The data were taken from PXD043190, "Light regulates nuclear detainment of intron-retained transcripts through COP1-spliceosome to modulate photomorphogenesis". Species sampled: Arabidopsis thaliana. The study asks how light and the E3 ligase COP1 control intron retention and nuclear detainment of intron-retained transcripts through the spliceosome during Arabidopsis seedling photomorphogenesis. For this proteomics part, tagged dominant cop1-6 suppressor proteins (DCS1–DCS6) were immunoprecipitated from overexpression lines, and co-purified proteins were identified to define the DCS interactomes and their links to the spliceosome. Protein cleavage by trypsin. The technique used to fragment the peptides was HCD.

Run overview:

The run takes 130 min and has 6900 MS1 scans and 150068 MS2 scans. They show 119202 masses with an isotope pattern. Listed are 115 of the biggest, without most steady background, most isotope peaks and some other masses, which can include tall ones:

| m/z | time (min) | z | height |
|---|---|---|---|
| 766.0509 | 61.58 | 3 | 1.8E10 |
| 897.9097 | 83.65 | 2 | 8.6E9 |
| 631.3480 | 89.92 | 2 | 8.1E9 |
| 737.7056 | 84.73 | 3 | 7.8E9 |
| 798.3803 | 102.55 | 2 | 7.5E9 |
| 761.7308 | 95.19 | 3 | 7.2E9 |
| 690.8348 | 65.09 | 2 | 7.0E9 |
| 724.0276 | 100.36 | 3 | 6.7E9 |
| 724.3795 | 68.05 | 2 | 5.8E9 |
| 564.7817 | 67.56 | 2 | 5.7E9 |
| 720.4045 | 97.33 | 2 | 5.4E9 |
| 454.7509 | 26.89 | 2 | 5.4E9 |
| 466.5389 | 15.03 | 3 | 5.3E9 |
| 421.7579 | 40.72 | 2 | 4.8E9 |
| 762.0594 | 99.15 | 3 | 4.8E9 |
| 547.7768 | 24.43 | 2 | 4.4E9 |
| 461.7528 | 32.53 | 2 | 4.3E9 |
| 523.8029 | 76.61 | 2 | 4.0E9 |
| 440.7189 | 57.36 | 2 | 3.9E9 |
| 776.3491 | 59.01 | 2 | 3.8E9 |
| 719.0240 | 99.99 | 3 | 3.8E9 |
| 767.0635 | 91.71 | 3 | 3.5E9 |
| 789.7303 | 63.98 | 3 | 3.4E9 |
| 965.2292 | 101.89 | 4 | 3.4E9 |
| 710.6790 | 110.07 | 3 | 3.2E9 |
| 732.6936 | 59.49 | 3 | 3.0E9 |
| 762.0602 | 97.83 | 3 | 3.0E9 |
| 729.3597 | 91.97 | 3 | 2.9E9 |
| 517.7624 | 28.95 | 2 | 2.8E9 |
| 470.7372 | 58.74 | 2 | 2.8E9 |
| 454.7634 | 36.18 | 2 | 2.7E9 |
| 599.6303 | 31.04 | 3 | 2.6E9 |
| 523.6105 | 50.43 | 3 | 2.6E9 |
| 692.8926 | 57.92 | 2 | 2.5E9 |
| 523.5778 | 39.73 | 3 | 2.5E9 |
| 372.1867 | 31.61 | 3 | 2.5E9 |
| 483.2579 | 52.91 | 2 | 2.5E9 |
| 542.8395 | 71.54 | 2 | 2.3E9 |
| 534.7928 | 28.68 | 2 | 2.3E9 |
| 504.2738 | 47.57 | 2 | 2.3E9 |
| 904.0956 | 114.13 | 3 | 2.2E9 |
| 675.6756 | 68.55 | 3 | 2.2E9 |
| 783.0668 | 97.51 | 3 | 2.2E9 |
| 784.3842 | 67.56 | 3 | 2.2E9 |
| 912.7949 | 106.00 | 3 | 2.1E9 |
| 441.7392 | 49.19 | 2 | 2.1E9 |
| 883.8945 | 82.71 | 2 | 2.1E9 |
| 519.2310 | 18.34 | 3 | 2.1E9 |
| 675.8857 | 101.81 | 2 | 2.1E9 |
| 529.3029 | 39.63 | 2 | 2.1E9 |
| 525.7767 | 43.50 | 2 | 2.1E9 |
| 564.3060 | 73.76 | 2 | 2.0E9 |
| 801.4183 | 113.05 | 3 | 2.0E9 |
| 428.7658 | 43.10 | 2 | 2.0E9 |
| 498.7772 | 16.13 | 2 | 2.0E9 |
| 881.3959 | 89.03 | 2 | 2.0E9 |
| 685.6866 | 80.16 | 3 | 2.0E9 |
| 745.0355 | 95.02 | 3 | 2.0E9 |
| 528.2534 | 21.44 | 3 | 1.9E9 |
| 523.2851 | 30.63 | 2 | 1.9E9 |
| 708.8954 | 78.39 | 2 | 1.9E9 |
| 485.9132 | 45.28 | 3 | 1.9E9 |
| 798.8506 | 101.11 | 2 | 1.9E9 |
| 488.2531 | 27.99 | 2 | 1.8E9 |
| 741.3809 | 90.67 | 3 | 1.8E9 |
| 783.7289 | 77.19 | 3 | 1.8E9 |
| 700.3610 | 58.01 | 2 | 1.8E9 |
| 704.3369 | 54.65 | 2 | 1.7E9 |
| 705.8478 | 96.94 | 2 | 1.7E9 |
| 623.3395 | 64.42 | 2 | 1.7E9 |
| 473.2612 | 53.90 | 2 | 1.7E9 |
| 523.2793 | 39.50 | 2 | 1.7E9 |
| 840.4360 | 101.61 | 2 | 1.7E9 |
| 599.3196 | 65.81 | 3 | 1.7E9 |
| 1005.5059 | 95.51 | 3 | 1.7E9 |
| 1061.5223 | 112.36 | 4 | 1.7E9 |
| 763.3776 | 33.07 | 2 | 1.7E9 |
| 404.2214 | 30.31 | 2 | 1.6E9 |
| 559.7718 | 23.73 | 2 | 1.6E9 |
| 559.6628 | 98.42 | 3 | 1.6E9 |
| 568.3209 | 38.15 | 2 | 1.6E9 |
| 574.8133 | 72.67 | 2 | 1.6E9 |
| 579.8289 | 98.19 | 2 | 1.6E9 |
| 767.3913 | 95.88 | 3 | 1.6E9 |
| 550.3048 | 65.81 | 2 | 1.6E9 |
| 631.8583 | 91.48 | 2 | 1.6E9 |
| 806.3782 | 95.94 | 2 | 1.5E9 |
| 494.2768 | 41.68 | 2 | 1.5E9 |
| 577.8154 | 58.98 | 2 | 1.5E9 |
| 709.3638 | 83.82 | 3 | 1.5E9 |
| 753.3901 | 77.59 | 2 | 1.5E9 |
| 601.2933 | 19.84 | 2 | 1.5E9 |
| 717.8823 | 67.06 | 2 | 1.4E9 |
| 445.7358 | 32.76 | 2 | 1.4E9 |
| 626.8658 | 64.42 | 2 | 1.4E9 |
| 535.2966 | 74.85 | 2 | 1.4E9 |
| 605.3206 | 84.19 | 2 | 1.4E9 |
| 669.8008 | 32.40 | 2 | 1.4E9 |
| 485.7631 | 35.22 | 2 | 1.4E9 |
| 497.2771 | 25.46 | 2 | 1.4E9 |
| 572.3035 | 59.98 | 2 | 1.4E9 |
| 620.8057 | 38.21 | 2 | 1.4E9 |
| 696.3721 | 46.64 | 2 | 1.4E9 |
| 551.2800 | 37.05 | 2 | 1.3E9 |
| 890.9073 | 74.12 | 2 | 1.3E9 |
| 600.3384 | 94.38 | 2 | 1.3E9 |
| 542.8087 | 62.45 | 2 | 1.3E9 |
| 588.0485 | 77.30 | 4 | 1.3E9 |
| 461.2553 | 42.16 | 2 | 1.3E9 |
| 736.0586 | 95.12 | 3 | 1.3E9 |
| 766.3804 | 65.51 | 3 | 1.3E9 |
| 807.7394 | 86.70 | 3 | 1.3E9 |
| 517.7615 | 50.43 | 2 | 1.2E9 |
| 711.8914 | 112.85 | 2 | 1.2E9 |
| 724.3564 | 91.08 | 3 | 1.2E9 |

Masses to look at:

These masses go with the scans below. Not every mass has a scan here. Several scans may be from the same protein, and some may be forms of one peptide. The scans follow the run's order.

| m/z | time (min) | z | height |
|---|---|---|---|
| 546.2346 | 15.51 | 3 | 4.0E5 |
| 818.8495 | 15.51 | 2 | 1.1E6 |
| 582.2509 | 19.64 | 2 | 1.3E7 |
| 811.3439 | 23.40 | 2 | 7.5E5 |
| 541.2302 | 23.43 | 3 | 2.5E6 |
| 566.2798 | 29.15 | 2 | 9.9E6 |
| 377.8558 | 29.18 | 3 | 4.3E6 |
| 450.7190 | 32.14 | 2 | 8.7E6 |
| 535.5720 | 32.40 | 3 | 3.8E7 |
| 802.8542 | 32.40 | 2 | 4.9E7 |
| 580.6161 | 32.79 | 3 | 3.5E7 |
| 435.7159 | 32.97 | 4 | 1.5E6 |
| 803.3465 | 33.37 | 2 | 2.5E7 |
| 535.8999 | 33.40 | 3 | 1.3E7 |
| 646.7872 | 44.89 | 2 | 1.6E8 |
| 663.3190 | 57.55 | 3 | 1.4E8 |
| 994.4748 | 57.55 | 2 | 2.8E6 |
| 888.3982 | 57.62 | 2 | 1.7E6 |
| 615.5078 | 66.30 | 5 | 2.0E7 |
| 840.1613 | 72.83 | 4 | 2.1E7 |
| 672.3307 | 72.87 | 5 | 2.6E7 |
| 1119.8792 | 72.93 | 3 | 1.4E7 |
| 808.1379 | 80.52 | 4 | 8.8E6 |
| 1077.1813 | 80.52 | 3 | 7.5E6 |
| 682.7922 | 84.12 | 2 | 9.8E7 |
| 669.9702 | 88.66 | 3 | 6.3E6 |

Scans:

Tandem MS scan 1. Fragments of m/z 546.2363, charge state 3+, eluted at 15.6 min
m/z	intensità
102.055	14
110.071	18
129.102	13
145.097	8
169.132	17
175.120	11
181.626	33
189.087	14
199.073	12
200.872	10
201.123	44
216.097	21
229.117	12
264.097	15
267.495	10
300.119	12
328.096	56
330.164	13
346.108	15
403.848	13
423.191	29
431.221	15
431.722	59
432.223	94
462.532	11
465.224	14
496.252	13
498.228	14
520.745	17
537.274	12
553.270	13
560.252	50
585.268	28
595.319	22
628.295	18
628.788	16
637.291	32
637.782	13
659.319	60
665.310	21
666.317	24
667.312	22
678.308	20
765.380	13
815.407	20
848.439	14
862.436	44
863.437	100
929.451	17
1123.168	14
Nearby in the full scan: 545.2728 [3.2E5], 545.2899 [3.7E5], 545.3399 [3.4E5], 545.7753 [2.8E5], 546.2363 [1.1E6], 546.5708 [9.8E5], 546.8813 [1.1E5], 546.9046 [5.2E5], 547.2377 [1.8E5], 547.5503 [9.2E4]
Proposed peptide: ESM[Oxidation]SQENGVVHM[Oxidation]EK
How sure: 90%
Other contenders: n/a
Source protein: Protein LIKE EARLY STARVATION, chloroplastic (LESV, Q5EAH9)
Peak labels:
102.055: a1
110.071: H immonium
129.102: y1-H2O
189.087: a2
199.073: b2-H2O
300.119: b3-CH4SO
330.164: y5^2
346.108: b3-H2O
423.191: y3
465.224: y8^2
496.252: y4-CH4SO
520.745: y9-H2O^2
560.252: y4
585.268: y10-NH3^2
595.319: y5-CH4SO
628.295: y11-H2O^2
628.788: y11-NH3^2
637.291: y11^2
659.319: y5
815.407: y7
929.451: y8

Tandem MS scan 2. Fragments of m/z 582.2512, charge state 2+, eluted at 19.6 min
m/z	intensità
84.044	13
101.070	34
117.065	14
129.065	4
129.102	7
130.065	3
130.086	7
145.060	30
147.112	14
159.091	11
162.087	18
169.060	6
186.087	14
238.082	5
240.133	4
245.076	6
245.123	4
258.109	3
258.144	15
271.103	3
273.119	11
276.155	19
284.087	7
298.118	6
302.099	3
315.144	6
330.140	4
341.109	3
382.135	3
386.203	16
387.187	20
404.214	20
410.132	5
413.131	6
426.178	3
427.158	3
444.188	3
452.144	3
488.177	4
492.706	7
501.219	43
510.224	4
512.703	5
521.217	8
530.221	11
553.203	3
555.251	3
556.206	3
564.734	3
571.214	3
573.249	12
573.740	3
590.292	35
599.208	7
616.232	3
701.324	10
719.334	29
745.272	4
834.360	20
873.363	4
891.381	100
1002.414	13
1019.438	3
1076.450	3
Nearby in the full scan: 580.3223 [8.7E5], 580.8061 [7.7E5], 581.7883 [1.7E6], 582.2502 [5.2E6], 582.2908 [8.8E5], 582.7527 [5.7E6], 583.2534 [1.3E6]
Proposed peptide: SGQGDEWQEK
How sure: 99%
Other contenders: n/a
Source protein: Protein LIKE EARLY STARVATION, chloroplastic (LESV, Q5EAH9)
Peak labels:
84.044: E-H2O immonium
101.070: Q immonium
117.065: a2
129.102: y1-H2O
130.086: y1-NH3
145.060: b2
147.112: y1
159.091: W immonium
186.087: internal GQ
245.076: internal DE
245.123: a3
258.109: internal QE
258.144: y2-H2O
273.119: b3
276.155: y2
284.087: internal GDE-H2O
302.099: internal GDE
315.144: internal WQ
330.140: b4
386.203: y3-H2O
387.187: y3-NH3
404.214: y3
426.178: internal EWQ-H2O
427.158: b5-H2O
444.188: internal EWQ
488.177: internal GDEW
501.219: y8-H2O^2
510.224: y8^2
530.221: y9-NH3^2
573.249: p-H2O^2
573.740: p-NH3^2
590.292: y4
701.324: y5-H2O
719.334: y5
834.360: y6
891.381: y7
1002.414: y8-NH3
1019.438: y8

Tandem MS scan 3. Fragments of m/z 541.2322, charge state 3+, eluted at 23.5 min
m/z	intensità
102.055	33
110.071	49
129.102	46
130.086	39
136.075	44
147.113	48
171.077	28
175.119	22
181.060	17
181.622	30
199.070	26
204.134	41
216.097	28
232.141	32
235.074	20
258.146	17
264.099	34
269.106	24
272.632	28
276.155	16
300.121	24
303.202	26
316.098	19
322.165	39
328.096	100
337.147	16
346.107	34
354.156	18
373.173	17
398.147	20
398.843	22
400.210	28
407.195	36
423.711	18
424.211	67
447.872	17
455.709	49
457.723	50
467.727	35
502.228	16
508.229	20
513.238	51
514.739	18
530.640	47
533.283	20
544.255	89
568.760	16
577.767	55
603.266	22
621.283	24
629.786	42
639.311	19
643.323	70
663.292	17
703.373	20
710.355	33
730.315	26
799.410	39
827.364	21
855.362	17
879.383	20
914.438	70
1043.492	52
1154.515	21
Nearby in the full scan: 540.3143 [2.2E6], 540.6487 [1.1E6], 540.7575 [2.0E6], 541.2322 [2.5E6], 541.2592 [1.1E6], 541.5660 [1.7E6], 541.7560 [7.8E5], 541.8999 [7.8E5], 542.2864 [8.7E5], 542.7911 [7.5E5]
Compared with scan 1, the neutral mass is about 15.01 Da lighter. Moved by the same mass, divided by the ion's charge: that scan's y8 to 914.438, y8^2 to 457.723, y11^2 to 629.786.
Proposed peptide: ESM[Oxidation]SQEN[Deamidated]GVVHMEK
How sure: 99%
Other contenders: n/a
Source protein: Protein LIKE EARLY STARVATION, chloroplastic (LESV, Q5EAH9)
Peak labels:
102.055: a1
110.071: H immonium
129.102: y1-H2O
130.086: y1-NH3
147.113: y1
199.070: b2-H2O
216.097: internal SQ
235.074: internal SM[Oxidation]
258.146: y2-H2O
269.106: internal HM
272.632: y4^2
276.155: y2
300.121: b3-CH4SO
322.165: y5^2
346.107: b3-H2O
398.147: internal HME
400.210: y7^2
407.195: y3
457.723: y8^2
513.238: y9-H2O^2
544.255: y4
621.283: y11-NH3^2
629.786: y11^2
643.323: y5
799.410: y7
914.438: y8
1043.492: y9
1154.515: y10-NH3

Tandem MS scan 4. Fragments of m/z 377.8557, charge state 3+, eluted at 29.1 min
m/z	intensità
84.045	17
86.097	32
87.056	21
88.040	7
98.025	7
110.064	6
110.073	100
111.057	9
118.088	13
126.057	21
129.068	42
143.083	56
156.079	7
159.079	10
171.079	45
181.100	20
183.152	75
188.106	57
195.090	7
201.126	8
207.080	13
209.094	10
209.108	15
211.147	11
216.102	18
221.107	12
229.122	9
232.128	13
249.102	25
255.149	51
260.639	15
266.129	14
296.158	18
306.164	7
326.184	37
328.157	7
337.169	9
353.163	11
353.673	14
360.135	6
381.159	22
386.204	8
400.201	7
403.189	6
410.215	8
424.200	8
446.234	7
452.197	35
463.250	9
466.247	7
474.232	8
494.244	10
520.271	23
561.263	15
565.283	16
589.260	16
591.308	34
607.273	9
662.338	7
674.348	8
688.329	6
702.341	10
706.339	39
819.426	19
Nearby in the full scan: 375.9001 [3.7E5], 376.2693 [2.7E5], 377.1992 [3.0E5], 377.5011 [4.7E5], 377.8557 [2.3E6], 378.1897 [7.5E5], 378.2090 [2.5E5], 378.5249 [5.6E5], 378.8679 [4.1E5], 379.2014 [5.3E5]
Proposed peptide: NTPLDAGHAHV
How sure: 99%
Other contenders: n/a
Source protein: Protein LIKE EARLY STARVATION, chloroplastic (LESV, Q5EAH9)
Peak labels:
86.097: L/I immonium
87.056: a1
88.040: D immonium
110.073: H immonium
118.088: y1
129.068: internal AG
183.152: internal PL-CO
188.106: a2
195.090: internal GH
201.126: internal LD-CO
209.108: internal HA
211.147: internal PL
216.102: b2
229.122: internal LD
232.128: y4^2
255.149: y2
260.639: y5^2
266.129: internal AGH
296.158: y6^2
306.164: y9^3
326.184: y3
337.169: internal AGHA
353.673: y7^2
381.159: internal DAGH
403.189: internal GHAH
410.215: y8^2
463.250: y4
520.271: y5
591.308: y6
688.329: y7-H2O
706.339: y7
819.426: y8

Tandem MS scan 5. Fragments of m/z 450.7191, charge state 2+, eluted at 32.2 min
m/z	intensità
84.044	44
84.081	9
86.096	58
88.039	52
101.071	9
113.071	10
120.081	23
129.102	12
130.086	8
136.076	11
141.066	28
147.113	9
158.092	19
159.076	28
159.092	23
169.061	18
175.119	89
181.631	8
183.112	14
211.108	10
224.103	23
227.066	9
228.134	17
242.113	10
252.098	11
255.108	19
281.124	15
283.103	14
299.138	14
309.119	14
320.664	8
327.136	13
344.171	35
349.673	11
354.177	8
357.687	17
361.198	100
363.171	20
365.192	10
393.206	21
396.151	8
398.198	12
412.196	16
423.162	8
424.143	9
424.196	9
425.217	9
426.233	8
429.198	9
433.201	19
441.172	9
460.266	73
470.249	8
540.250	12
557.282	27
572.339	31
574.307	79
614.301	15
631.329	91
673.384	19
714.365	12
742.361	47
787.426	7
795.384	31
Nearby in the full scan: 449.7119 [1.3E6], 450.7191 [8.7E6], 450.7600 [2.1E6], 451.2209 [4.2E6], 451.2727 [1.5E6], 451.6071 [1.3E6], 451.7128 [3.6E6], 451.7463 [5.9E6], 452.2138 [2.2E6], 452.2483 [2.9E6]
Proposed peptide: DAT[Dehydrated]GNVWR
How sure: 55%
Other contenders: D[Dehydrated]ATGNVWR [35%]
Localization is not certain.
Source protein: Protein LIKE EARLY STARVATION, chloroplastic (LESV, Q5EAH9)
Peak labels, taking the likeliest candidate:
88.039: a1
113.071: internal T[Dehydrated]G-CO
141.066: internal T[Dehydrated]G
158.092: y1-NH3
159.076: a2
159.092: W immonium
169.061: b2-H2O
175.119: y1
242.113: a3
252.098: b3-H2O
255.108: internal T[Dehydrated]GN
309.119: b4-H2O
344.171: y2-NH3
354.177: internal T[Dehydrated]GNV
357.687: y6^2
361.198: y2
393.206: y7^2
423.162: b5-H2O
424.143: b5-NH3
441.172: b5
460.266: y3
557.282: y4-NH3
574.307: y4
614.301: y5-NH3
631.329: y5
714.365: y6

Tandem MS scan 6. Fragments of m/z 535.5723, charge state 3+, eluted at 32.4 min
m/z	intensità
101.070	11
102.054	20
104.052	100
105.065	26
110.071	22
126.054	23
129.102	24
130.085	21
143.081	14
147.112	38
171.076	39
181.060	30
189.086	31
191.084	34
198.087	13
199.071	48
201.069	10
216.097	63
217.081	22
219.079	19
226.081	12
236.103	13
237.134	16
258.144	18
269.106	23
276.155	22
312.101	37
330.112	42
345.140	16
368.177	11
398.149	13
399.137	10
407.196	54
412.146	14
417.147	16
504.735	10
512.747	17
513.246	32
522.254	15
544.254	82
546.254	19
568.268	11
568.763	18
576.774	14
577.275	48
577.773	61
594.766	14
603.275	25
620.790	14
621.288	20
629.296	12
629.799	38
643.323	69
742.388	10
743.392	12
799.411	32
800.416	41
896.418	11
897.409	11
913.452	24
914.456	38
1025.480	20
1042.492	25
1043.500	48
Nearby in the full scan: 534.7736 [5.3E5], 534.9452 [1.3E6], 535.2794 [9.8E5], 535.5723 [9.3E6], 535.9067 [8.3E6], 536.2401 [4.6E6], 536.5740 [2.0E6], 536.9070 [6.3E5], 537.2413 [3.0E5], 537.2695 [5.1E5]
Against scan 3, this peptide measures about 16.98 Da lighter. Shared peaks include that scan's y1, y2, y3, y4, y5 and y7.
Proposed peptide: ESMSQENGVVHMEK
How sure: 99%
Other contenders: n/a
Source protein: Protein LIKE EARLY STARVATION, chloroplastic (LESV, Q5EAH9)
Peak labels:
101.070: Q immonium
102.054: a1
104.052: M immonium
110.071: H immonium
129.102: y1-H2O
130.085: y1-NH3
147.112: y1
189.086: a2
191.084: internal SM-CO
198.087: internal SQ-H2O
199.071: b2-H2O
201.069: internal SM-H2O
216.097: internal SQ
217.081: b2
219.079: internal SM
237.134: internal VH
258.144: y2-H2O
269.106: internal HM
276.155: y2
330.112: b3-H2O
345.140: internal SQE
368.177: internal VHM
398.149: internal HME
407.196: y3
417.147: b4-H2O
512.747: y9-H2O^2
544.254: y4
576.774: y10-H2O^2
577.275: y10-NH3^2
577.773: y10-NH3^2 iso1
620.790: y11-NH3^2
621.288: y11-NH3^2 iso1
629.296: y11^2
643.323: y5
742.388: y6
799.411: y7
896.418: y8-NH3
913.452: y8
1025.480: y9-NH3
1042.492: y9

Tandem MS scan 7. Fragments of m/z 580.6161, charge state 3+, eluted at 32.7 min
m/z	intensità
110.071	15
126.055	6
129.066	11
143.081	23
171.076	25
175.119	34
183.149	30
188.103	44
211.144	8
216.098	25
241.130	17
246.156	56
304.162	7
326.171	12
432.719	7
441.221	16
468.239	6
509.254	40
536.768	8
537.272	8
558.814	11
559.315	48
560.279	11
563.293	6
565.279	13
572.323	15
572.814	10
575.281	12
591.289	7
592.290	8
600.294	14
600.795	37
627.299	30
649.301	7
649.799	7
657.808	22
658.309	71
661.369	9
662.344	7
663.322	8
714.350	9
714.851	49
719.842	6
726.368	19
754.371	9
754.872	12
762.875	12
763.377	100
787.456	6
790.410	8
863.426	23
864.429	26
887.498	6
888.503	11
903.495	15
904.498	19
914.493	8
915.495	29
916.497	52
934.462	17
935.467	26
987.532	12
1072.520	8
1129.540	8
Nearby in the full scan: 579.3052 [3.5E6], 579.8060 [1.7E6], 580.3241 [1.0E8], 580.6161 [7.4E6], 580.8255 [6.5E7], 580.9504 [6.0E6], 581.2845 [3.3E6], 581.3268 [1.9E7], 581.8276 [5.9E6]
Compared with scan 4, this peptide measures about 608.28 Da heavier. The peaks in common include scan 4's b2. Shifted by that mass, divided by the ion's charge: scan 4's y1 to 726.368 (y5 here), y2 to 863.426 (y6 here), y3 to 934.462 (y7 here), y6^2 to 600.294 (y10^2 here), y7^2 to 657.808 (y11^2 here).
Proposed peptide: NTPLDAGHAHVWHER
How sure: 99%
Other contenders: n/a
Source protein: Protein LIKE EARLY STARVATION, chloroplastic (LESV, Q5EAH9)
Peak labels:
110.071: H immonium
175.119: y1
188.103: a2
216.098: b2
304.162: y2
326.171: internal PLD
441.221: y3
591.289: y10-H2O^2
600.294: y10^2
627.299: y4
649.301: y11-NH3^2
649.799: y11-NH3^2 iso1
657.808: y11^2
714.350: y12^2
726.368: y5
762.875: y13^2
863.426: y6
934.462: y7

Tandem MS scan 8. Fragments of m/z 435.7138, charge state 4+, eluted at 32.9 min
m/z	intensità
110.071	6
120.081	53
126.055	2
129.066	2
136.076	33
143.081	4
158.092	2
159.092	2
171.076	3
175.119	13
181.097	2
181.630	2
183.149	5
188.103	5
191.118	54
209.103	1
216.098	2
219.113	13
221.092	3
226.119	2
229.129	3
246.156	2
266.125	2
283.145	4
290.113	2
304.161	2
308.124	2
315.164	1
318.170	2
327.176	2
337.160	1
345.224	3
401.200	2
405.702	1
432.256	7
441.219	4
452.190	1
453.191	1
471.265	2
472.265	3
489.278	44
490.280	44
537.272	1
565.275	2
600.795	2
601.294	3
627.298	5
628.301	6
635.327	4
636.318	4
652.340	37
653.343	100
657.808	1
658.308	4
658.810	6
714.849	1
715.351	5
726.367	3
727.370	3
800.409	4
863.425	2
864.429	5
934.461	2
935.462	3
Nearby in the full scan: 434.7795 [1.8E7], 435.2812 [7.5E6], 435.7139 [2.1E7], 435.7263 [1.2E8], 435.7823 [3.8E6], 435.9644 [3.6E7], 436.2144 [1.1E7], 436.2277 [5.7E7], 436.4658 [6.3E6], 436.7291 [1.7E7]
Same neutral mass as scan 7, at another charge and at about the same time. The peaks in common include that scan's y1, y2, y3, y4, y5, y6, y7 and y11^2.
Proposed peptide: NTPLDAGHAHVWHER
How sure: 90%
Other contenders: n/a
Source protein: Protein LIKE EARLY STARVATION, chloroplastic (LESV, Q5EAH9)
Peak labels:
110.071: H immonium
158.092: y1-NH3
159.092: W immonium
175.119: y1
188.103: a2
216.098: b2
304.161: y2
441.219: y3
627.298: y4
657.808: y11^2
726.367: y5
863.425: y6
934.461: y7

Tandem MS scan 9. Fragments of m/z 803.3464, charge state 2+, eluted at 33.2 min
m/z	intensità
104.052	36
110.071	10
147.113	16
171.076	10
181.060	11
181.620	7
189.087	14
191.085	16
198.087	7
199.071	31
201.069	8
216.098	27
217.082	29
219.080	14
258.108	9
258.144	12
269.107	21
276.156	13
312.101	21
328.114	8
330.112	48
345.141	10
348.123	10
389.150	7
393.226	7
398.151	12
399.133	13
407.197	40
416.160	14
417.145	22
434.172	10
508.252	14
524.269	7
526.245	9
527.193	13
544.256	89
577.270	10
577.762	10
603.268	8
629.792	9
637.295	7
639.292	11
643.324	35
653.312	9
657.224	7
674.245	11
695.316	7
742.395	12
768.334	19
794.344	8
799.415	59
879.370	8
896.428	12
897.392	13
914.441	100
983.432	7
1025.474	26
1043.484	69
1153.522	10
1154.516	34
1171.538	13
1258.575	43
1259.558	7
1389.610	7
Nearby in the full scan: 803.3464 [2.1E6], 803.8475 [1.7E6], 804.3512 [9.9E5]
Against scan 6, this peptide measures about 0.98 Da heavier. Recurring here: scan 6's b2, y1, y2, y3, y4, y5, y6 and y7. Shifted by that mass, divided by the ion's charge: that scan's y8 to 914.441, y9 to 1043.484, y11^2 to 629.792.
Proposed peptide: ESMSQEN[Deamidated]GVVHMEK
How sure: 99%
Other contenders: n/a
Source protein: Protein LIKE EARLY STARVATION, chloroplastic (LESV, Q5EAH9)
Peak labels:
104.052: M immonium
110.071: H immonium
147.113: y1
189.087: a2
191.085: internal SM-CO
198.087: internal SQ-H2O
199.071: b2-H2O
201.069: internal SM-H2O
216.098: internal SQ
217.082: b2
219.080: internal SM
258.108: internal QE
258.144: y2-H2O
269.107: internal HM
276.156: y2
330.112: b3-H2O
345.141: internal SQE
348.123: b3
393.226: internal GVVH
398.151: internal HME
407.197: y3
417.145: b4-H2O
434.172: internal SMSQ
526.245: y4-H2O
544.256: y4
577.270: y10-H2O^2
577.762: y10-NH3^2
629.792: y11^2
643.324: y5
674.245: b6-H2O
695.316: y12^2
742.395: y6
794.344: p-H2O^2
799.415: y7
896.428: y8-H2O
914.441: y8
1025.474: y9-H2O
1043.484: y9
1153.522: y10-H2O
1154.516: y10-NH3
1171.538: y10
1258.575: y11
1389.610: y12

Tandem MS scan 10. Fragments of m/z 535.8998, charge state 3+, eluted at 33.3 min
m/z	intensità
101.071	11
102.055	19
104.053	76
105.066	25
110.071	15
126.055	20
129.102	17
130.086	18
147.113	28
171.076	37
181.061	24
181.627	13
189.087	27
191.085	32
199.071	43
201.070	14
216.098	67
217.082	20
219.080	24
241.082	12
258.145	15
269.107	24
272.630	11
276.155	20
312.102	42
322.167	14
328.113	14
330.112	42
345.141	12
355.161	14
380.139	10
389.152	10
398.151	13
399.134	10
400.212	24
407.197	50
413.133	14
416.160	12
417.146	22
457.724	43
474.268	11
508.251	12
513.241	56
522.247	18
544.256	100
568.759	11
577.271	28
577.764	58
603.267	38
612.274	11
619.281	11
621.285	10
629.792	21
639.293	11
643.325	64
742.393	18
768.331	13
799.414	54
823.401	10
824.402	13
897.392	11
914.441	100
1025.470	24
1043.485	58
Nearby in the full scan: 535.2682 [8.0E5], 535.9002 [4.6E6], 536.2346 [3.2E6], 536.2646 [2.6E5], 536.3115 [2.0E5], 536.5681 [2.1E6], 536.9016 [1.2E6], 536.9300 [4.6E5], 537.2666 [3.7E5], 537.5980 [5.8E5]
Same neutral mass as scan 9, at another charge and at about the same time. Shared peaks include scan 9's y3, y4, y5, y6, y7, y8, y9 and y11^2.
Proposed peptide: ESMSQEN[Deamidated]GVVHMEK
How sure: 99%
Other contenders: n/a
Source protein: Protein LIKE EARLY STARVATION, chloroplastic (LESV, Q5EAH9)
Peak labels:
101.071: Q immonium
102.055: a1
104.053: M immonium
110.071: H immonium
129.102: y1-H2O
130.086: y1-NH3
147.113: y1
189.087: a2
191.085: internal SM-CO
199.071: b2-H2O
201.070: internal SM-H2O
216.098: internal SQ
217.082: b2
219.080: internal SM
258.145: y2-H2O
269.107: internal HM
272.630: y4^2
276.155: y2
322.167: y5^2
330.112: b3-H2O
345.141: internal SQE
380.139: internal HME-H2O
398.151: internal HME
400.212: y7^2
407.197: y3
417.146: b4-H2O
457.724: y8^2
513.241: y9-H2O^2
522.247: y9^2
544.256: y4
577.271: y10-H2O^2
577.764: y10-NH3^2
629.792: y11^2
643.325: y5
742.393: y6
799.414: y7
914.441: y8
1025.470: y9-H2O
1043.485: y9

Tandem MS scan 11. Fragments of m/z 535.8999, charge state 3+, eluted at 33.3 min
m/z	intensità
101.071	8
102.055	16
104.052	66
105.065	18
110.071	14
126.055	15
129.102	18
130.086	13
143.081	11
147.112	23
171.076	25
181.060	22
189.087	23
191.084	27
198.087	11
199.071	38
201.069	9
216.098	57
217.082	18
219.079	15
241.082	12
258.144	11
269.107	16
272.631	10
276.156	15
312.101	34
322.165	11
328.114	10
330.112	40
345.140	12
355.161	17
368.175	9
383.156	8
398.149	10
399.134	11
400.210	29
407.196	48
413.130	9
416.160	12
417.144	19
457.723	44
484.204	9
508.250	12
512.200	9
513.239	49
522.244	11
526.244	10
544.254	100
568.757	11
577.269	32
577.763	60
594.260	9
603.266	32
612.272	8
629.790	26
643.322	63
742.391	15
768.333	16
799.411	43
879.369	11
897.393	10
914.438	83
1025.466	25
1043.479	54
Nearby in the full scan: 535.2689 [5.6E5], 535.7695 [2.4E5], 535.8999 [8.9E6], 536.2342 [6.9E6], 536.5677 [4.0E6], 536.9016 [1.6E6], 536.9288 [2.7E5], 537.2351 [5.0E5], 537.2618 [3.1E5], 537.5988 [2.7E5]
Same precursor as scan 10 and at about the same time. Recurring here: that scan's y6, y7, y7^2, y8, y8^2, y9, y9^2 and y11^2.
Proposed peptide: ESMSQEN[Deamidated]GVVHMEK
How sure: 99%
Other contenders: n/a
Source protein: Protein LIKE EARLY STARVATION, chloroplastic (LESV, Q5EAH9)
Peak labels:
101.071: Q immonium
102.055: a1
104.052: M immonium
110.071: H immonium
129.102: y1-H2O
130.086: y1-NH3
147.112: y1
189.087: a2
191.084: internal SM-CO
198.087: internal SQ-H2O
199.071: b2-H2O
201.069: internal SM-H2O
216.098: internal SQ
217.082: b2
219.079: internal SM
258.144: y2-H2O
269.107: internal HM
272.631: y4^2
276.156: y2
322.165: y5^2
330.112: b3-H2O
345.140: internal SQE
368.175: internal VHM
398.149: internal HME
400.210: y7^2
407.196: y3
417.144: b4-H2O
457.723: y8^2
513.239: y9-H2O^2
522.244: y9^2
526.244: y4-H2O
544.254: y4
577.269: y10-H2O^2
577.763: y10-NH3^2
629.790: y11^2
643.322: y5
742.391: y6
799.411: y7
914.438: y8
1025.466: y9-H2O
1043.479: y9

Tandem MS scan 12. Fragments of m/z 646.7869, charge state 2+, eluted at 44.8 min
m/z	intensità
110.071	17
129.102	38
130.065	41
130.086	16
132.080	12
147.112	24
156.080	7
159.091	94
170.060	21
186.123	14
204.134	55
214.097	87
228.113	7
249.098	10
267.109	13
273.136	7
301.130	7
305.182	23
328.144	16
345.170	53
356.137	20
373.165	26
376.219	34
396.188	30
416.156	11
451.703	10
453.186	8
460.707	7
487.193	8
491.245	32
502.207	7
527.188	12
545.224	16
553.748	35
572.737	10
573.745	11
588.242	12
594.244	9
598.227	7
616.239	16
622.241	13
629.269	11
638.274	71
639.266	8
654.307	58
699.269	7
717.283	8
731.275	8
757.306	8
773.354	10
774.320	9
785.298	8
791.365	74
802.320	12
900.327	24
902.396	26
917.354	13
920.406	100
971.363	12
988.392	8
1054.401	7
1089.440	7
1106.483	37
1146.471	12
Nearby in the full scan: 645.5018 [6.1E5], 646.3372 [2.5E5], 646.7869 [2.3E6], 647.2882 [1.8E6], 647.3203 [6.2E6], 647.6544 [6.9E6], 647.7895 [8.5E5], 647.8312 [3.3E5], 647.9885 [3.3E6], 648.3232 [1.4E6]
Proposed peptide: WWEHYDATGK
How sure: 99%
Other contenders: n/a
Source protein: Protein LIKE EARLY STARVATION, chloroplastic (LESV, Q5EAH9)
Peak labels:
110.071: H immonium
129.102: y1-H2O
130.086: y1-NH3
147.112: y1
159.091: W immonium
186.123: y2-H2O
204.134: y2
249.098: internal EH-H2O
267.109: internal EH
273.136: internal HY-CO
301.130: internal HY
305.182: y3
345.170: a2
373.165: b2
376.219: y4
396.188: y7^2
416.156: internal HYD
451.703: y8-H2O^2
453.186: internal WEH
460.707: y8^2
487.193: internal HYDA
491.245: y5
502.207: b3
545.224: b8^2
553.748: y9^2
638.274: p-NH3^2
639.266: b4
654.307: y6
773.354: y7-H2O
791.365: y7
902.396: y8-H2O
917.354: b6
920.406: y8
988.392: b7
1089.440: b8
1106.483: y9
1146.471: b9

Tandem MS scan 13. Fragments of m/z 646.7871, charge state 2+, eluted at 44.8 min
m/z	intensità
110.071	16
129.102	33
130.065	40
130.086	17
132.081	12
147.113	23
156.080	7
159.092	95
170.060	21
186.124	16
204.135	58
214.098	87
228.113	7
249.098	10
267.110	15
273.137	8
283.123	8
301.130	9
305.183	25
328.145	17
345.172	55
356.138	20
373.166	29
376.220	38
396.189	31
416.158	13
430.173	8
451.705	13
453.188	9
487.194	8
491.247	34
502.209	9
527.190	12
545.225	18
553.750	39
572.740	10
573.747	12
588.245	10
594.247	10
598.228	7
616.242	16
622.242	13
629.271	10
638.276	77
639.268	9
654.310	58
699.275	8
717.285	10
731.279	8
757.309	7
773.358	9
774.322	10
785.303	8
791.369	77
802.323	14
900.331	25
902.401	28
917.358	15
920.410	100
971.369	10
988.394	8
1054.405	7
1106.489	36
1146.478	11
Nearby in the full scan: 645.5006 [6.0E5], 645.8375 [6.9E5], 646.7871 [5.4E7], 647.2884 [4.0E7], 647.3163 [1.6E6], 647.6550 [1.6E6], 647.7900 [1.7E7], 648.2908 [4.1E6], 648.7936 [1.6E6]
The same precursor as scan 12 and at about the same time. The peaks in common include that scan's y4, y5, y6, y7, y7^2, y8, y9 and y9^2.
Proposed peptide: WWEHYDATGK
How sure: 99%
Other contenders: n/a
Source protein: Protein LIKE EARLY STARVATION, chloroplastic (LESV, Q5EAH9)
Peak labels:
110.071: H immonium
129.102: y1-H2O
130.086: y1-NH3
147.113: y1
159.092: W immonium
186.124: y2-H2O
204.135: y2
249.098: internal EH-H2O
267.110: internal EH
273.137: internal HY-CO
301.130: internal HY
305.183: y3
345.172: a2
373.166: b2
376.220: y4
396.189: y7^2
416.158: internal HYD
430.173: internal EHY
451.705: y8-H2O^2
453.188: internal WEH
487.194: internal HYDA
491.247: y5
502.209: b3
545.225: b8^2
553.750: y9^2
638.276: p-NH3^2
639.268: b4
654.310: y6
773.358: y7-H2O
791.369: y7
902.401: y8-H2O
917.358: b6
920.410: y8
988.394: b7
1106.489: y9

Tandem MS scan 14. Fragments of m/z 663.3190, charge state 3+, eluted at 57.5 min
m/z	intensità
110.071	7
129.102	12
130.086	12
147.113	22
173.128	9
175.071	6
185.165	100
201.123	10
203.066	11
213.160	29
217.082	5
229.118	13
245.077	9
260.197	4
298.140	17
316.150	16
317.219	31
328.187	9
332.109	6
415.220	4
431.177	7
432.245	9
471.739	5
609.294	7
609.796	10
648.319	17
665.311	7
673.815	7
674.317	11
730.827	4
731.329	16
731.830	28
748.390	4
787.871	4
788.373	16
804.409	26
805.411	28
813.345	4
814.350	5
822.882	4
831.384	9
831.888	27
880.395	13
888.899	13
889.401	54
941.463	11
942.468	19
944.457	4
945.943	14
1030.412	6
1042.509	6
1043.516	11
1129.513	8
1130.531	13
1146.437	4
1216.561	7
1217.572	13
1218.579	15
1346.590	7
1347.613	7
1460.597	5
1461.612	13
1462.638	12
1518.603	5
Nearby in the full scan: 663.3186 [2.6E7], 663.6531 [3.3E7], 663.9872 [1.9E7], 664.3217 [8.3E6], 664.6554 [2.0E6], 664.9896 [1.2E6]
Proposed peptide: VLDSLDESSTHGVSEDGLK
How sure: 99%
Other contenders: n/a
Source protein: Protein LIKE EARLY STARVATION, chloroplastic (LESV, Q5EAH9)
Peak labels:
110.071: H immonium
129.102: y1-H2O
130.086: y1-NH3
147.113: y1
185.165: a2
213.160: b2
260.197: y2
316.150: y6-NH3^2
317.219: y3
328.187: b3
332.109: internal DES
415.220: b4
431.177: internal DSLD
432.245: y4
648.319: y6
730.827: y14^2
804.409: y8
941.463: y9
1042.509: y10

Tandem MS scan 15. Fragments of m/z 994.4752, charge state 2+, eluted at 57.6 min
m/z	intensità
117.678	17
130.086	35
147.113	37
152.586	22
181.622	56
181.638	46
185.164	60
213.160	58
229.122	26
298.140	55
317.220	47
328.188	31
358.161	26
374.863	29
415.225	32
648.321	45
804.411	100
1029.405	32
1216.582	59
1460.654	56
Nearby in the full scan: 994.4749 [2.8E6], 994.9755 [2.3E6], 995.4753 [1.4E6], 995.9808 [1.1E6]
Same neutral mass as scan 14, in a different charge state and at about the same time. Recurring here: that scan's b2, b3, y1, y3, y6 and y8.
Proposed peptide: VLDSLDESSTHGVSEDGLK
How sure: 99%
Other contenders: n/a
Source protein: Protein LIKE EARLY STARVATION, chloroplastic (LESV, Q5EAH9)
Peak labels:
130.086: y1-NH3
147.113: y1
185.164: a2
213.160: b2
317.220: y3
328.188: b3
358.161: internal LDE
648.321: y6
804.411: y8
1216.582: y12
1460.654: y14

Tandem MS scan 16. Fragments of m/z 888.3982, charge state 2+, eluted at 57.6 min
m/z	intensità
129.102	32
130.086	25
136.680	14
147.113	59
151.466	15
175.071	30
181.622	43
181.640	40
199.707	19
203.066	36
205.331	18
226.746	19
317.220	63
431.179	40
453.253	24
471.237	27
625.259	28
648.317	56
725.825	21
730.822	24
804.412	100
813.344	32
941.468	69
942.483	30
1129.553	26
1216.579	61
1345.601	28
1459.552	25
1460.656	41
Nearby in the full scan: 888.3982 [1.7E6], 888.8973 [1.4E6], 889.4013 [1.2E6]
Compared with scan 14, the neutral mass is about 212.15 Da lighter. The peaks in common include that scan's y1, y3, y6, y8, y9 and y14^2. Moved by the same mass: that scan's b4 to 203.066 (b2 here).
Proposed peptide: DSLDESSTHGVSEDGLK
How sure: 99%
Other contenders: n/a
Source protein: Protein LIKE EARLY STARVATION, chloroplastic (LESV, Q5EAH9)
Peak labels:
129.102: y1-H2O
130.086: y1-NH3
147.113: y1
175.071: a2
203.066: b2
317.220: y3
431.179: b4
471.237: y9^2
648.317: y6
730.822: y14^2
804.412: y8
941.468: y9
1129.553: y11
1216.579: y12
1345.601: y13
1460.656: y14

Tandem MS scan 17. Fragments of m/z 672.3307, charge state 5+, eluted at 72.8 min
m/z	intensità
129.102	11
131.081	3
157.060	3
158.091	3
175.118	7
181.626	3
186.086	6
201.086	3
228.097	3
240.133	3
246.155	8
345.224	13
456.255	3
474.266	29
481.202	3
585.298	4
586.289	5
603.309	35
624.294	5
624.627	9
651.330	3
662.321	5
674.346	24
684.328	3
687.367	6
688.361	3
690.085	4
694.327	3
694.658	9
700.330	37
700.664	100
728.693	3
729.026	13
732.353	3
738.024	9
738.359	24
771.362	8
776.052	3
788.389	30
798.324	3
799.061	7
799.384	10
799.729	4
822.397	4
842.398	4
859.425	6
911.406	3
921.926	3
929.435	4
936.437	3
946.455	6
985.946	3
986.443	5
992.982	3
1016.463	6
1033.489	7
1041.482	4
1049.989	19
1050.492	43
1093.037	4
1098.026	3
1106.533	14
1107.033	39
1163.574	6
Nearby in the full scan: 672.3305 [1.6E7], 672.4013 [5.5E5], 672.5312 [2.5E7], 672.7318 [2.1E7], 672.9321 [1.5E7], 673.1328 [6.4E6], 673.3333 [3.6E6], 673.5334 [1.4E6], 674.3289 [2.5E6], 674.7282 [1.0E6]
Proposed peptide: KEAETKPSSETLSTEHDLDLISSANAEEVAR
How sure: 99%
Other contenders: n/a
Source protein: Protein LIKE EARLY STARVATION, chloroplastic (LESV, Q5EAH9)
Peak labels:
158.091: y1-NH3
175.118: y1
186.086: internal AN
201.086: internal EA
240.133: b2-H2O
246.155: y2
345.224: y3
456.255: y4-H2O
474.266: y4
481.202: internal HDLD
585.298: y5-H2O
603.309: y5
624.294: b17^3
624.627: b17^3 iso1
651.330: b12^2
674.346: y6
687.367: b6
700.330: b19^3
738.024: b20^3
771.362: y7-NH3
788.389: y7
842.398: y8-NH3
859.425: y8
929.435: y9-NH3
946.455: y9
1016.463: y10-NH3
1033.489: y10
1041.482: b19-NH3^2
1049.989: b19^2
1050.492: b19^2 iso1
1098.026: b20-NH3^2
1106.533: b20^2

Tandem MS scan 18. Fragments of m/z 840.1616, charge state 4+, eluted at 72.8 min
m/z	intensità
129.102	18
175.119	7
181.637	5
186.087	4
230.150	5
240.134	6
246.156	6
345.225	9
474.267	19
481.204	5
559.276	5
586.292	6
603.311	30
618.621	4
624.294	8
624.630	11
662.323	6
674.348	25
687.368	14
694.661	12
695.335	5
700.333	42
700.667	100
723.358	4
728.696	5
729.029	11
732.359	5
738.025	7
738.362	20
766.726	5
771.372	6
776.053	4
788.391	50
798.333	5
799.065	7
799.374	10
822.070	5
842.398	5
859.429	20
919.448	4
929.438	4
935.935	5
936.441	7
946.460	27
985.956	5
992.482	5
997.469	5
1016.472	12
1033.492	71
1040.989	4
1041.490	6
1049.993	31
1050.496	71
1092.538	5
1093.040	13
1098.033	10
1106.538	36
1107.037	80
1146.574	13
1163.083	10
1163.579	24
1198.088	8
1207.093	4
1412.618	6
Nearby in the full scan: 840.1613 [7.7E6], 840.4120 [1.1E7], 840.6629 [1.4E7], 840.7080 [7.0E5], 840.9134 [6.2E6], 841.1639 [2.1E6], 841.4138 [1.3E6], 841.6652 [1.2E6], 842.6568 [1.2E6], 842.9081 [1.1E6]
The same neutral mass as scan 17, in a different charge state and at about the same time. Shared peaks include that scan's y3, y4, y5, y6, y7, y8, y9 and y10.
Proposed peptide: KEAETKPSSETLSTEHDLDLISSANAEEVAR
How sure: 99%
Other contenders: n/a
Source protein: Protein LIKE EARLY STARVATION, chloroplastic (LESV, Q5EAH9)
Peak labels:
175.119: y1
186.087: internal AN
230.150: a2
240.134: b2-H2O
246.156: y2
345.225: y3
474.267: y4
481.204: internal HDLD
559.276: b5
603.311: y5
624.294: b17^3
624.630: b17^3 iso1
674.348: y6
687.368: b6
700.333: b19^3
700.667: b19^3 iso1
738.025: b20^3
771.372: y7-NH3
788.391: y7
842.398: y8-NH3
859.429: y8
929.438: y9-NH3
935.935: b17^2
936.441: b17^2 iso1
946.460: y9
992.482: b18^2
1016.472: y10-NH3
1033.492: y10
1040.989: b19-H2O^2
1041.490: b19-NH3^2
1049.993: b19^2
1050.496: b19^2 iso1
1106.538: b20^2
1107.037: b20^2 iso1
1146.574: y11
1163.083: b21^2
1163.579: b21^2 iso1
1198.088: b22-NH3^2

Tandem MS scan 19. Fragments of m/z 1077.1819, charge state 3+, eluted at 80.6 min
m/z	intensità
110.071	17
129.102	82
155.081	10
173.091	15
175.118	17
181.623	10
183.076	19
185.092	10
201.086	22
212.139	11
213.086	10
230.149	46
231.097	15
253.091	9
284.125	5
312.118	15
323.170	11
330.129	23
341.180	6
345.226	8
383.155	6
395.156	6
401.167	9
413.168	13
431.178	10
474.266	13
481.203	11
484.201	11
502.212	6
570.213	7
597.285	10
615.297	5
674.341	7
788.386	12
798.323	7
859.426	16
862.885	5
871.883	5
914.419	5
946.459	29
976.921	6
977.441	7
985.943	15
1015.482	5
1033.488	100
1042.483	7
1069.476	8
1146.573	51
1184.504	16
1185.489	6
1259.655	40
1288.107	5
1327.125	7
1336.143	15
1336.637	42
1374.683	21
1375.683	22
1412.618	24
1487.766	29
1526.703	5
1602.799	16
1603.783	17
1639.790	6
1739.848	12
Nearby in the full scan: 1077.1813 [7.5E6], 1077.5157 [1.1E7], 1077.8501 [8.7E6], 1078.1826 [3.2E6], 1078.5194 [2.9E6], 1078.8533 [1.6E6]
Compared with scan 17, this peptide measures about 128.09 Da lighter. The peaks in common include scan 17's y1, y3, y4, y6, y7, y8, y9 and y10. Moved by the same mass, divided by the ion's charge: that scan's b19^2 to 985.943 (b18^2 here), b20^2 to 1042.483 (b19^2 here).
Proposed peptide: EAETKPSSETLSTEHDLDLISSANAEEVAR
How sure: 99%
Other contenders: n/a
Source protein: Protein LIKE EARLY STARVATION, chloroplastic (LESV, Q5EAH9)
Peak labels:
110.071: H immonium
173.091: a2
175.118: y1
183.076: b2-H2O
185.092: internal PS
201.086: b2
212.139: internal TK-H2O
213.086: internal ET-H2O
230.149: internal TK
231.097: internal ET
253.091: internal HD
312.118: b3-H2O
330.129: b3
345.226: y3
401.167: internal PSSE
413.168: b4-H2O
431.178: b4
474.266: y4
481.203: internal HDLD
502.212: internal PSSET
615.297: internal PSSETL
674.341: y6
788.386: y7
859.426: y8
862.885: b16-H2O^2
871.883: b16^2
946.459: y9
985.943: b18^2
1015.482: y10-H2O
1033.488: y10
1042.483: b19^2
1146.573: y11
1259.655: y12
1327.125: y25-H2O^2
1336.143: y25^2
1336.637: y25^2 iso1
1374.683: y13
1375.683: y13 iso1
1487.766: y14
1602.799: y15
1739.848: y16

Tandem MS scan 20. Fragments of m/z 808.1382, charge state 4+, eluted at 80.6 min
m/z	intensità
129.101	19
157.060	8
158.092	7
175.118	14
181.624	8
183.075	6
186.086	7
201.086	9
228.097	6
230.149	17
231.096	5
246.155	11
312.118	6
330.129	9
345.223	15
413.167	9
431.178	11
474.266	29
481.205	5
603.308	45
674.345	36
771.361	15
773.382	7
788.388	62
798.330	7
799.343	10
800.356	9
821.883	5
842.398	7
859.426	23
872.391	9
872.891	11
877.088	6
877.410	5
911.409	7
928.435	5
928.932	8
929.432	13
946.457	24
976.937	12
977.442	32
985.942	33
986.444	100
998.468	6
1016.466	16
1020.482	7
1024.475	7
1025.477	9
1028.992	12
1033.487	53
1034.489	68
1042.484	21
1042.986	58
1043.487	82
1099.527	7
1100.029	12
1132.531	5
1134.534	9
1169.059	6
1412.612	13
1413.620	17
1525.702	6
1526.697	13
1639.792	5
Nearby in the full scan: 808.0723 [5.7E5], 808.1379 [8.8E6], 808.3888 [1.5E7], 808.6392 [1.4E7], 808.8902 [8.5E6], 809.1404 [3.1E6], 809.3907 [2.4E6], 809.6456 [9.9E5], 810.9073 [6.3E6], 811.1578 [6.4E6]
The same neutral mass as scan 19, at another charge and at about the same time. The peaks in common include scan 19's y1, y3, y4, y6, y7, y8, y9 and y10.
Proposed peptide: EAETKPSSETLSTEHDLDLISSANAEEVAR
How sure: 99%
Other contenders: n/a
Source protein: Protein LIKE EARLY STARVATION, chloroplastic (LESV, Q5EAH9)
Peak labels:
158.092: y1-NH3
175.118: y1
183.075: b2-H2O
186.086: internal AN
201.086: b2
230.149: internal TK
231.096: internal ET
246.155: y2
312.118: b3-H2O
330.129: b3
345.223: y3
413.167: b4-H2O
431.178: b4
474.266: y4
481.205: internal HDLD
603.308: y5
674.345: y6
771.361: y7-NH3
788.388: y7
842.398: y8-NH3
859.426: y8
928.435: b17^2
928.932: b17^2 iso1
929.432: y9-NH3
946.457: y9
976.937: b18-H2O^2
985.942: b18^2
1016.466: y10-NH3
1020.482: y19-NH3^2
1028.992: y19^2
1033.487: y10
1034.489: y10 iso1
1042.484: b19^2

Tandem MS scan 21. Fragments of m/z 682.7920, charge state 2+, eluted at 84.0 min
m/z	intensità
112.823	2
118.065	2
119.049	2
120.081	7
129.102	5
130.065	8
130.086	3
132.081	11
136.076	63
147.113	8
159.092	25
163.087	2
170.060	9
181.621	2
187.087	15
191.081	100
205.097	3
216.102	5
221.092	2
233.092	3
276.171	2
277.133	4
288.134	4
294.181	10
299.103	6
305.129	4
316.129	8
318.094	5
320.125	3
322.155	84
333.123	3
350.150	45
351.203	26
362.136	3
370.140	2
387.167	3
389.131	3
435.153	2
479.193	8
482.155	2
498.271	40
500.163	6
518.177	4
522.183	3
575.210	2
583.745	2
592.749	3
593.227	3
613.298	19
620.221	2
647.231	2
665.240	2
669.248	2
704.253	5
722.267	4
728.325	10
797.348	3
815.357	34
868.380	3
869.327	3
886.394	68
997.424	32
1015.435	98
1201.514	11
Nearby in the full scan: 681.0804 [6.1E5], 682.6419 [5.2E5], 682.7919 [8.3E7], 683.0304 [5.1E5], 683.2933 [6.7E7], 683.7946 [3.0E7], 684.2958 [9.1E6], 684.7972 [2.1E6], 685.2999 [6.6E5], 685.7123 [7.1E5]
Proposed peptide: YWEASDDFGFK
How sure: 99%
Other contenders: n/a
Source protein: Protein LIKE EARLY STARVATION, chloroplastic (LESV, Q5EAH9)
Peak labels:
120.081: F immonium
129.102: y1-H2O
130.086: y1-NH3
136.076: Y immonium
147.113: y1
159.092: W immonium
205.097: internal FG
276.171: y2-H2O
288.134: internal WE-CO
294.181: y2
316.129: internal WE
318.094: internal SDD
320.125: internal DFG
322.155: a2
350.150: b2
351.203: y3
387.167: internal WEA
389.131: internal ASDD
435.153: internal DDFG
479.193: b3
498.271: y4
592.749: y10-NH3^2
613.298: y5
728.325: y6
797.348: y7-H2O
815.357: y7
868.380: y8-H2O
886.394: y8
997.424: y9-H2O
1015.435: y9
1201.514: y10

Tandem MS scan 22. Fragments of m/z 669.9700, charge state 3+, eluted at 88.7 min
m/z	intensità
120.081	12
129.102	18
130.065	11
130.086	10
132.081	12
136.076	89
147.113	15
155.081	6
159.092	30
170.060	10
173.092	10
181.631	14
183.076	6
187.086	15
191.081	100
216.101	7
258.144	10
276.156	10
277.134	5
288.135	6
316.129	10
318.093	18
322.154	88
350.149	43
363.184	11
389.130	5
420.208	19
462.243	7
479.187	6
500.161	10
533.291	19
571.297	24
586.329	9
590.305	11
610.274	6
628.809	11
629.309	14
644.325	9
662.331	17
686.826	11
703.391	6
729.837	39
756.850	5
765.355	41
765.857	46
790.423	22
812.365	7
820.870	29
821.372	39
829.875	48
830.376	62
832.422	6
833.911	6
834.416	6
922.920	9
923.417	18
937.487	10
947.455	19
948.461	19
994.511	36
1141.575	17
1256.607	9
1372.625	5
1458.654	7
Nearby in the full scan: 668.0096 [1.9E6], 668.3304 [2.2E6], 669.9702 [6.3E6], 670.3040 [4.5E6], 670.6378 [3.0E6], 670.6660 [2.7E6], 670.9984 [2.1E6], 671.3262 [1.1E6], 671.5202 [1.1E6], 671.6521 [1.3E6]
Against scan 21, this peptide measures about 643.32 Da heavier. The peaks in common include scan 21's b2, b3 and y1. Shifted by that mass: that scan's y2 to 937.487 (y8 here), y3 to 994.511 (y9 here), y4 to 1141.575 (y10 here), y5 to 1256.607 (y11 here), y7 to 1458.654 (y13 here).
Proposed peptide: YWEASDDFGFKELGSEK
How sure: 99%
Other contenders: n/a
Source protein: Protein LIKE EARLY STARVATION, chloroplastic (LESV, Q5EAH9)
Peak labels:
120.081: F immonium
129.102: y1-H2O
130.065: y2-NH3^2
130.086: y1-NH3
136.076: Y immonium
147.113: y1
159.092: W immonium
173.092: y3-H2O^2
258.144: y2-H2O
276.156: y2
288.135: internal WE-CO
316.129: internal WE
318.093: internal SDD
322.154: a2
350.149: b2
363.184: y3
389.130: internal ASDD
420.208: y4
479.187: b3
533.291: y5
571.297: y10^2
628.809: y11^2
629.309: y11^2 iso1
644.325: y6-H2O
662.331: y6
729.837: y13^2
756.850: y14-NH3^2
765.355: y14^2
765.857: y14^2 iso1
790.423: y7
820.870: y15-H2O^2
821.372: y15-NH3^2
829.875: y15^2
830.376: y15^2 iso1
922.920: y16^2
923.417: y16^2 iso1
937.487: y8
994.511: y9
1141.575: y10
1256.607: y11
1458.654: y13

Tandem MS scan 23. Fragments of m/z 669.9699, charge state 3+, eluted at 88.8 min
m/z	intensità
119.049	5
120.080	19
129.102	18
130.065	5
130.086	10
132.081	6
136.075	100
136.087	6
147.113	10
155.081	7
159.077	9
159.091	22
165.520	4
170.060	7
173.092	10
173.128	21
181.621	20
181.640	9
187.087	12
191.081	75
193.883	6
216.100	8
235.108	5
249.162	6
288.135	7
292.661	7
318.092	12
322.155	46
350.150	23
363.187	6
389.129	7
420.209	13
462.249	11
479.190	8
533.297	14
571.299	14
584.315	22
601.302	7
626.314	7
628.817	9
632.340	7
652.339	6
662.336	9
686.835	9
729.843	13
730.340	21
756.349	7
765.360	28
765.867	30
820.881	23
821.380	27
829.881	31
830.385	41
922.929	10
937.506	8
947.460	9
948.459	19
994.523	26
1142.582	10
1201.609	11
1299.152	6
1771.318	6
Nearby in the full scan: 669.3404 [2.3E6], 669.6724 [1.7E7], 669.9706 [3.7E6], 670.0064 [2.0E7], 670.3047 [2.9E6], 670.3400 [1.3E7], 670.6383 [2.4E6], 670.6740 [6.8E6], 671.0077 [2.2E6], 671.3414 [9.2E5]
Same precursor as scan 22 and at about the same time. The peaks in common include scan 22's y8, y9, y10^2, y11^2, y13^2, y14^2, y15^2 and y16^2.
Proposed peptide: YWEASDDFGFKELGSEK
How sure: 99%
Other contenders: n/a
Source protein: Protein LIKE EARLY STARVATION, chloroplastic (LESV, Q5EAH9)
Peak labels:
120.080: F immonium
129.102: y1-H2O
130.086: y1-NH3
136.075: Y immonium
147.113: y1
159.077: internal AS
159.091: W immonium
173.092: y3-H2O^2
318.092: internal SDD
322.155: a2
350.150: b2
363.187: y3
389.129: internal ASDD
420.209: y4
479.190: b3
533.297: y5
571.299: y10^2
628.817: y11^2
662.336: y6
729.843: y13^2
730.340: y13^2 iso1
756.349: y14-H2O^2
765.360: y14^2
765.867: y14^2 iso1
820.881: y15-H2O^2
821.380: y15-H2O^2 iso1
829.881: y15^2
830.385: y15^2 iso1
922.929: y16^2
937.506: y8
994.523: y9

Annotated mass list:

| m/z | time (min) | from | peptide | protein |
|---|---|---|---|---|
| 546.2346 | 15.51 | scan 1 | ESM[Oxidation]SQENGVVHM[Oxidation]EK | LESV |
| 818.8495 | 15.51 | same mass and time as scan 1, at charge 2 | ESM[Oxidation]SQENGVVHM[Oxidation]EK | LESV |
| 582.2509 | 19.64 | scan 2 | SGQGDEWQEK | LESV |
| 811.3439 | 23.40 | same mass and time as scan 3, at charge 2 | ESM[Oxidation]SQEN[Deamidated]GVVHMEK | LESV |
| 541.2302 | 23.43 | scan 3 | ESM[Oxidation]SQEN[Deamidated]GVVHMEK | LESV |
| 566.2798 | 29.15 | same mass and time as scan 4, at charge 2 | NTPLDAGHAHV | LESV |
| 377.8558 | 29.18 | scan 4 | NTPLDAGHAHV | LESV |
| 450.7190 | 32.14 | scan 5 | DAT[Dehydrated]GNVWR (site uncertain) | LESV |
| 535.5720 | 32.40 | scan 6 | ESMSQENGVVHMEK | LESV |
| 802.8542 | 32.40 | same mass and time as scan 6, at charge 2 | ESMSQENGVVHMEK | LESV |
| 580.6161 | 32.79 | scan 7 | NTPLDAGHAHVWHER | LESV |
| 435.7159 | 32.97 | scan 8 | NTPLDAGHAHVWHER | LESV |
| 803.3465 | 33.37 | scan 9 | ESMSQEN[Deamidated]GVVHMEK | LESV |
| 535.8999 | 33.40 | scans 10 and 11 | ESMSQEN[Deamidated]GVVHMEK | LESV |
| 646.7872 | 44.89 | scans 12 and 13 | WWEHYDATGK | LESV |
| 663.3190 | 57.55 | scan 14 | VLDSLDESSTHGVSEDGLK | LESV |
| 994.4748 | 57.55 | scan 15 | VLDSLDESSTHGVSEDGLK | LESV |
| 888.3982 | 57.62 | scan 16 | DSLDESSTHGVSEDGLK | LESV |
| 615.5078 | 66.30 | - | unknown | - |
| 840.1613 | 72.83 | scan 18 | KEAETKPSSETLSTEHDLDLISSANAEEVAR | LESV |
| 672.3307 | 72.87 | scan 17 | KEAETKPSSETLSTEHDLDLISSANAEEVAR | LESV |
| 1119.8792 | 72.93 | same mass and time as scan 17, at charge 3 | KEAETKPSSETLSTEHDLDLISSANAEEVAR | LESV |
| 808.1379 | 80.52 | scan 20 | EAETKPSSETLSTEHDLDLISSANAEEVAR | LESV |
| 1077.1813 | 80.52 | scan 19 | EAETKPSSETLSTEHDLDLISSANAEEVAR | LESV |
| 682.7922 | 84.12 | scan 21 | YWEASDDFGFK | LESV |
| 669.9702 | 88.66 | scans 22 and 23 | YWEASDDFGFKELGSEK | LESV |

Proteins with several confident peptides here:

- Scans 1, 2, 3, 4, 5, 6, 7, 8, 9, 10, 11, 12, 13, 14, 15, 16, 17, 18, 19, 20, 21, 22 and 23: 12 peptides of Protein LIKE EARLY STARVATION, chloroplastic (LESV, Q5EAH9). These scans cover residues 269-318, 354-370, 374-381, 386-399, 407-426 and 440-454 of its 578 residues.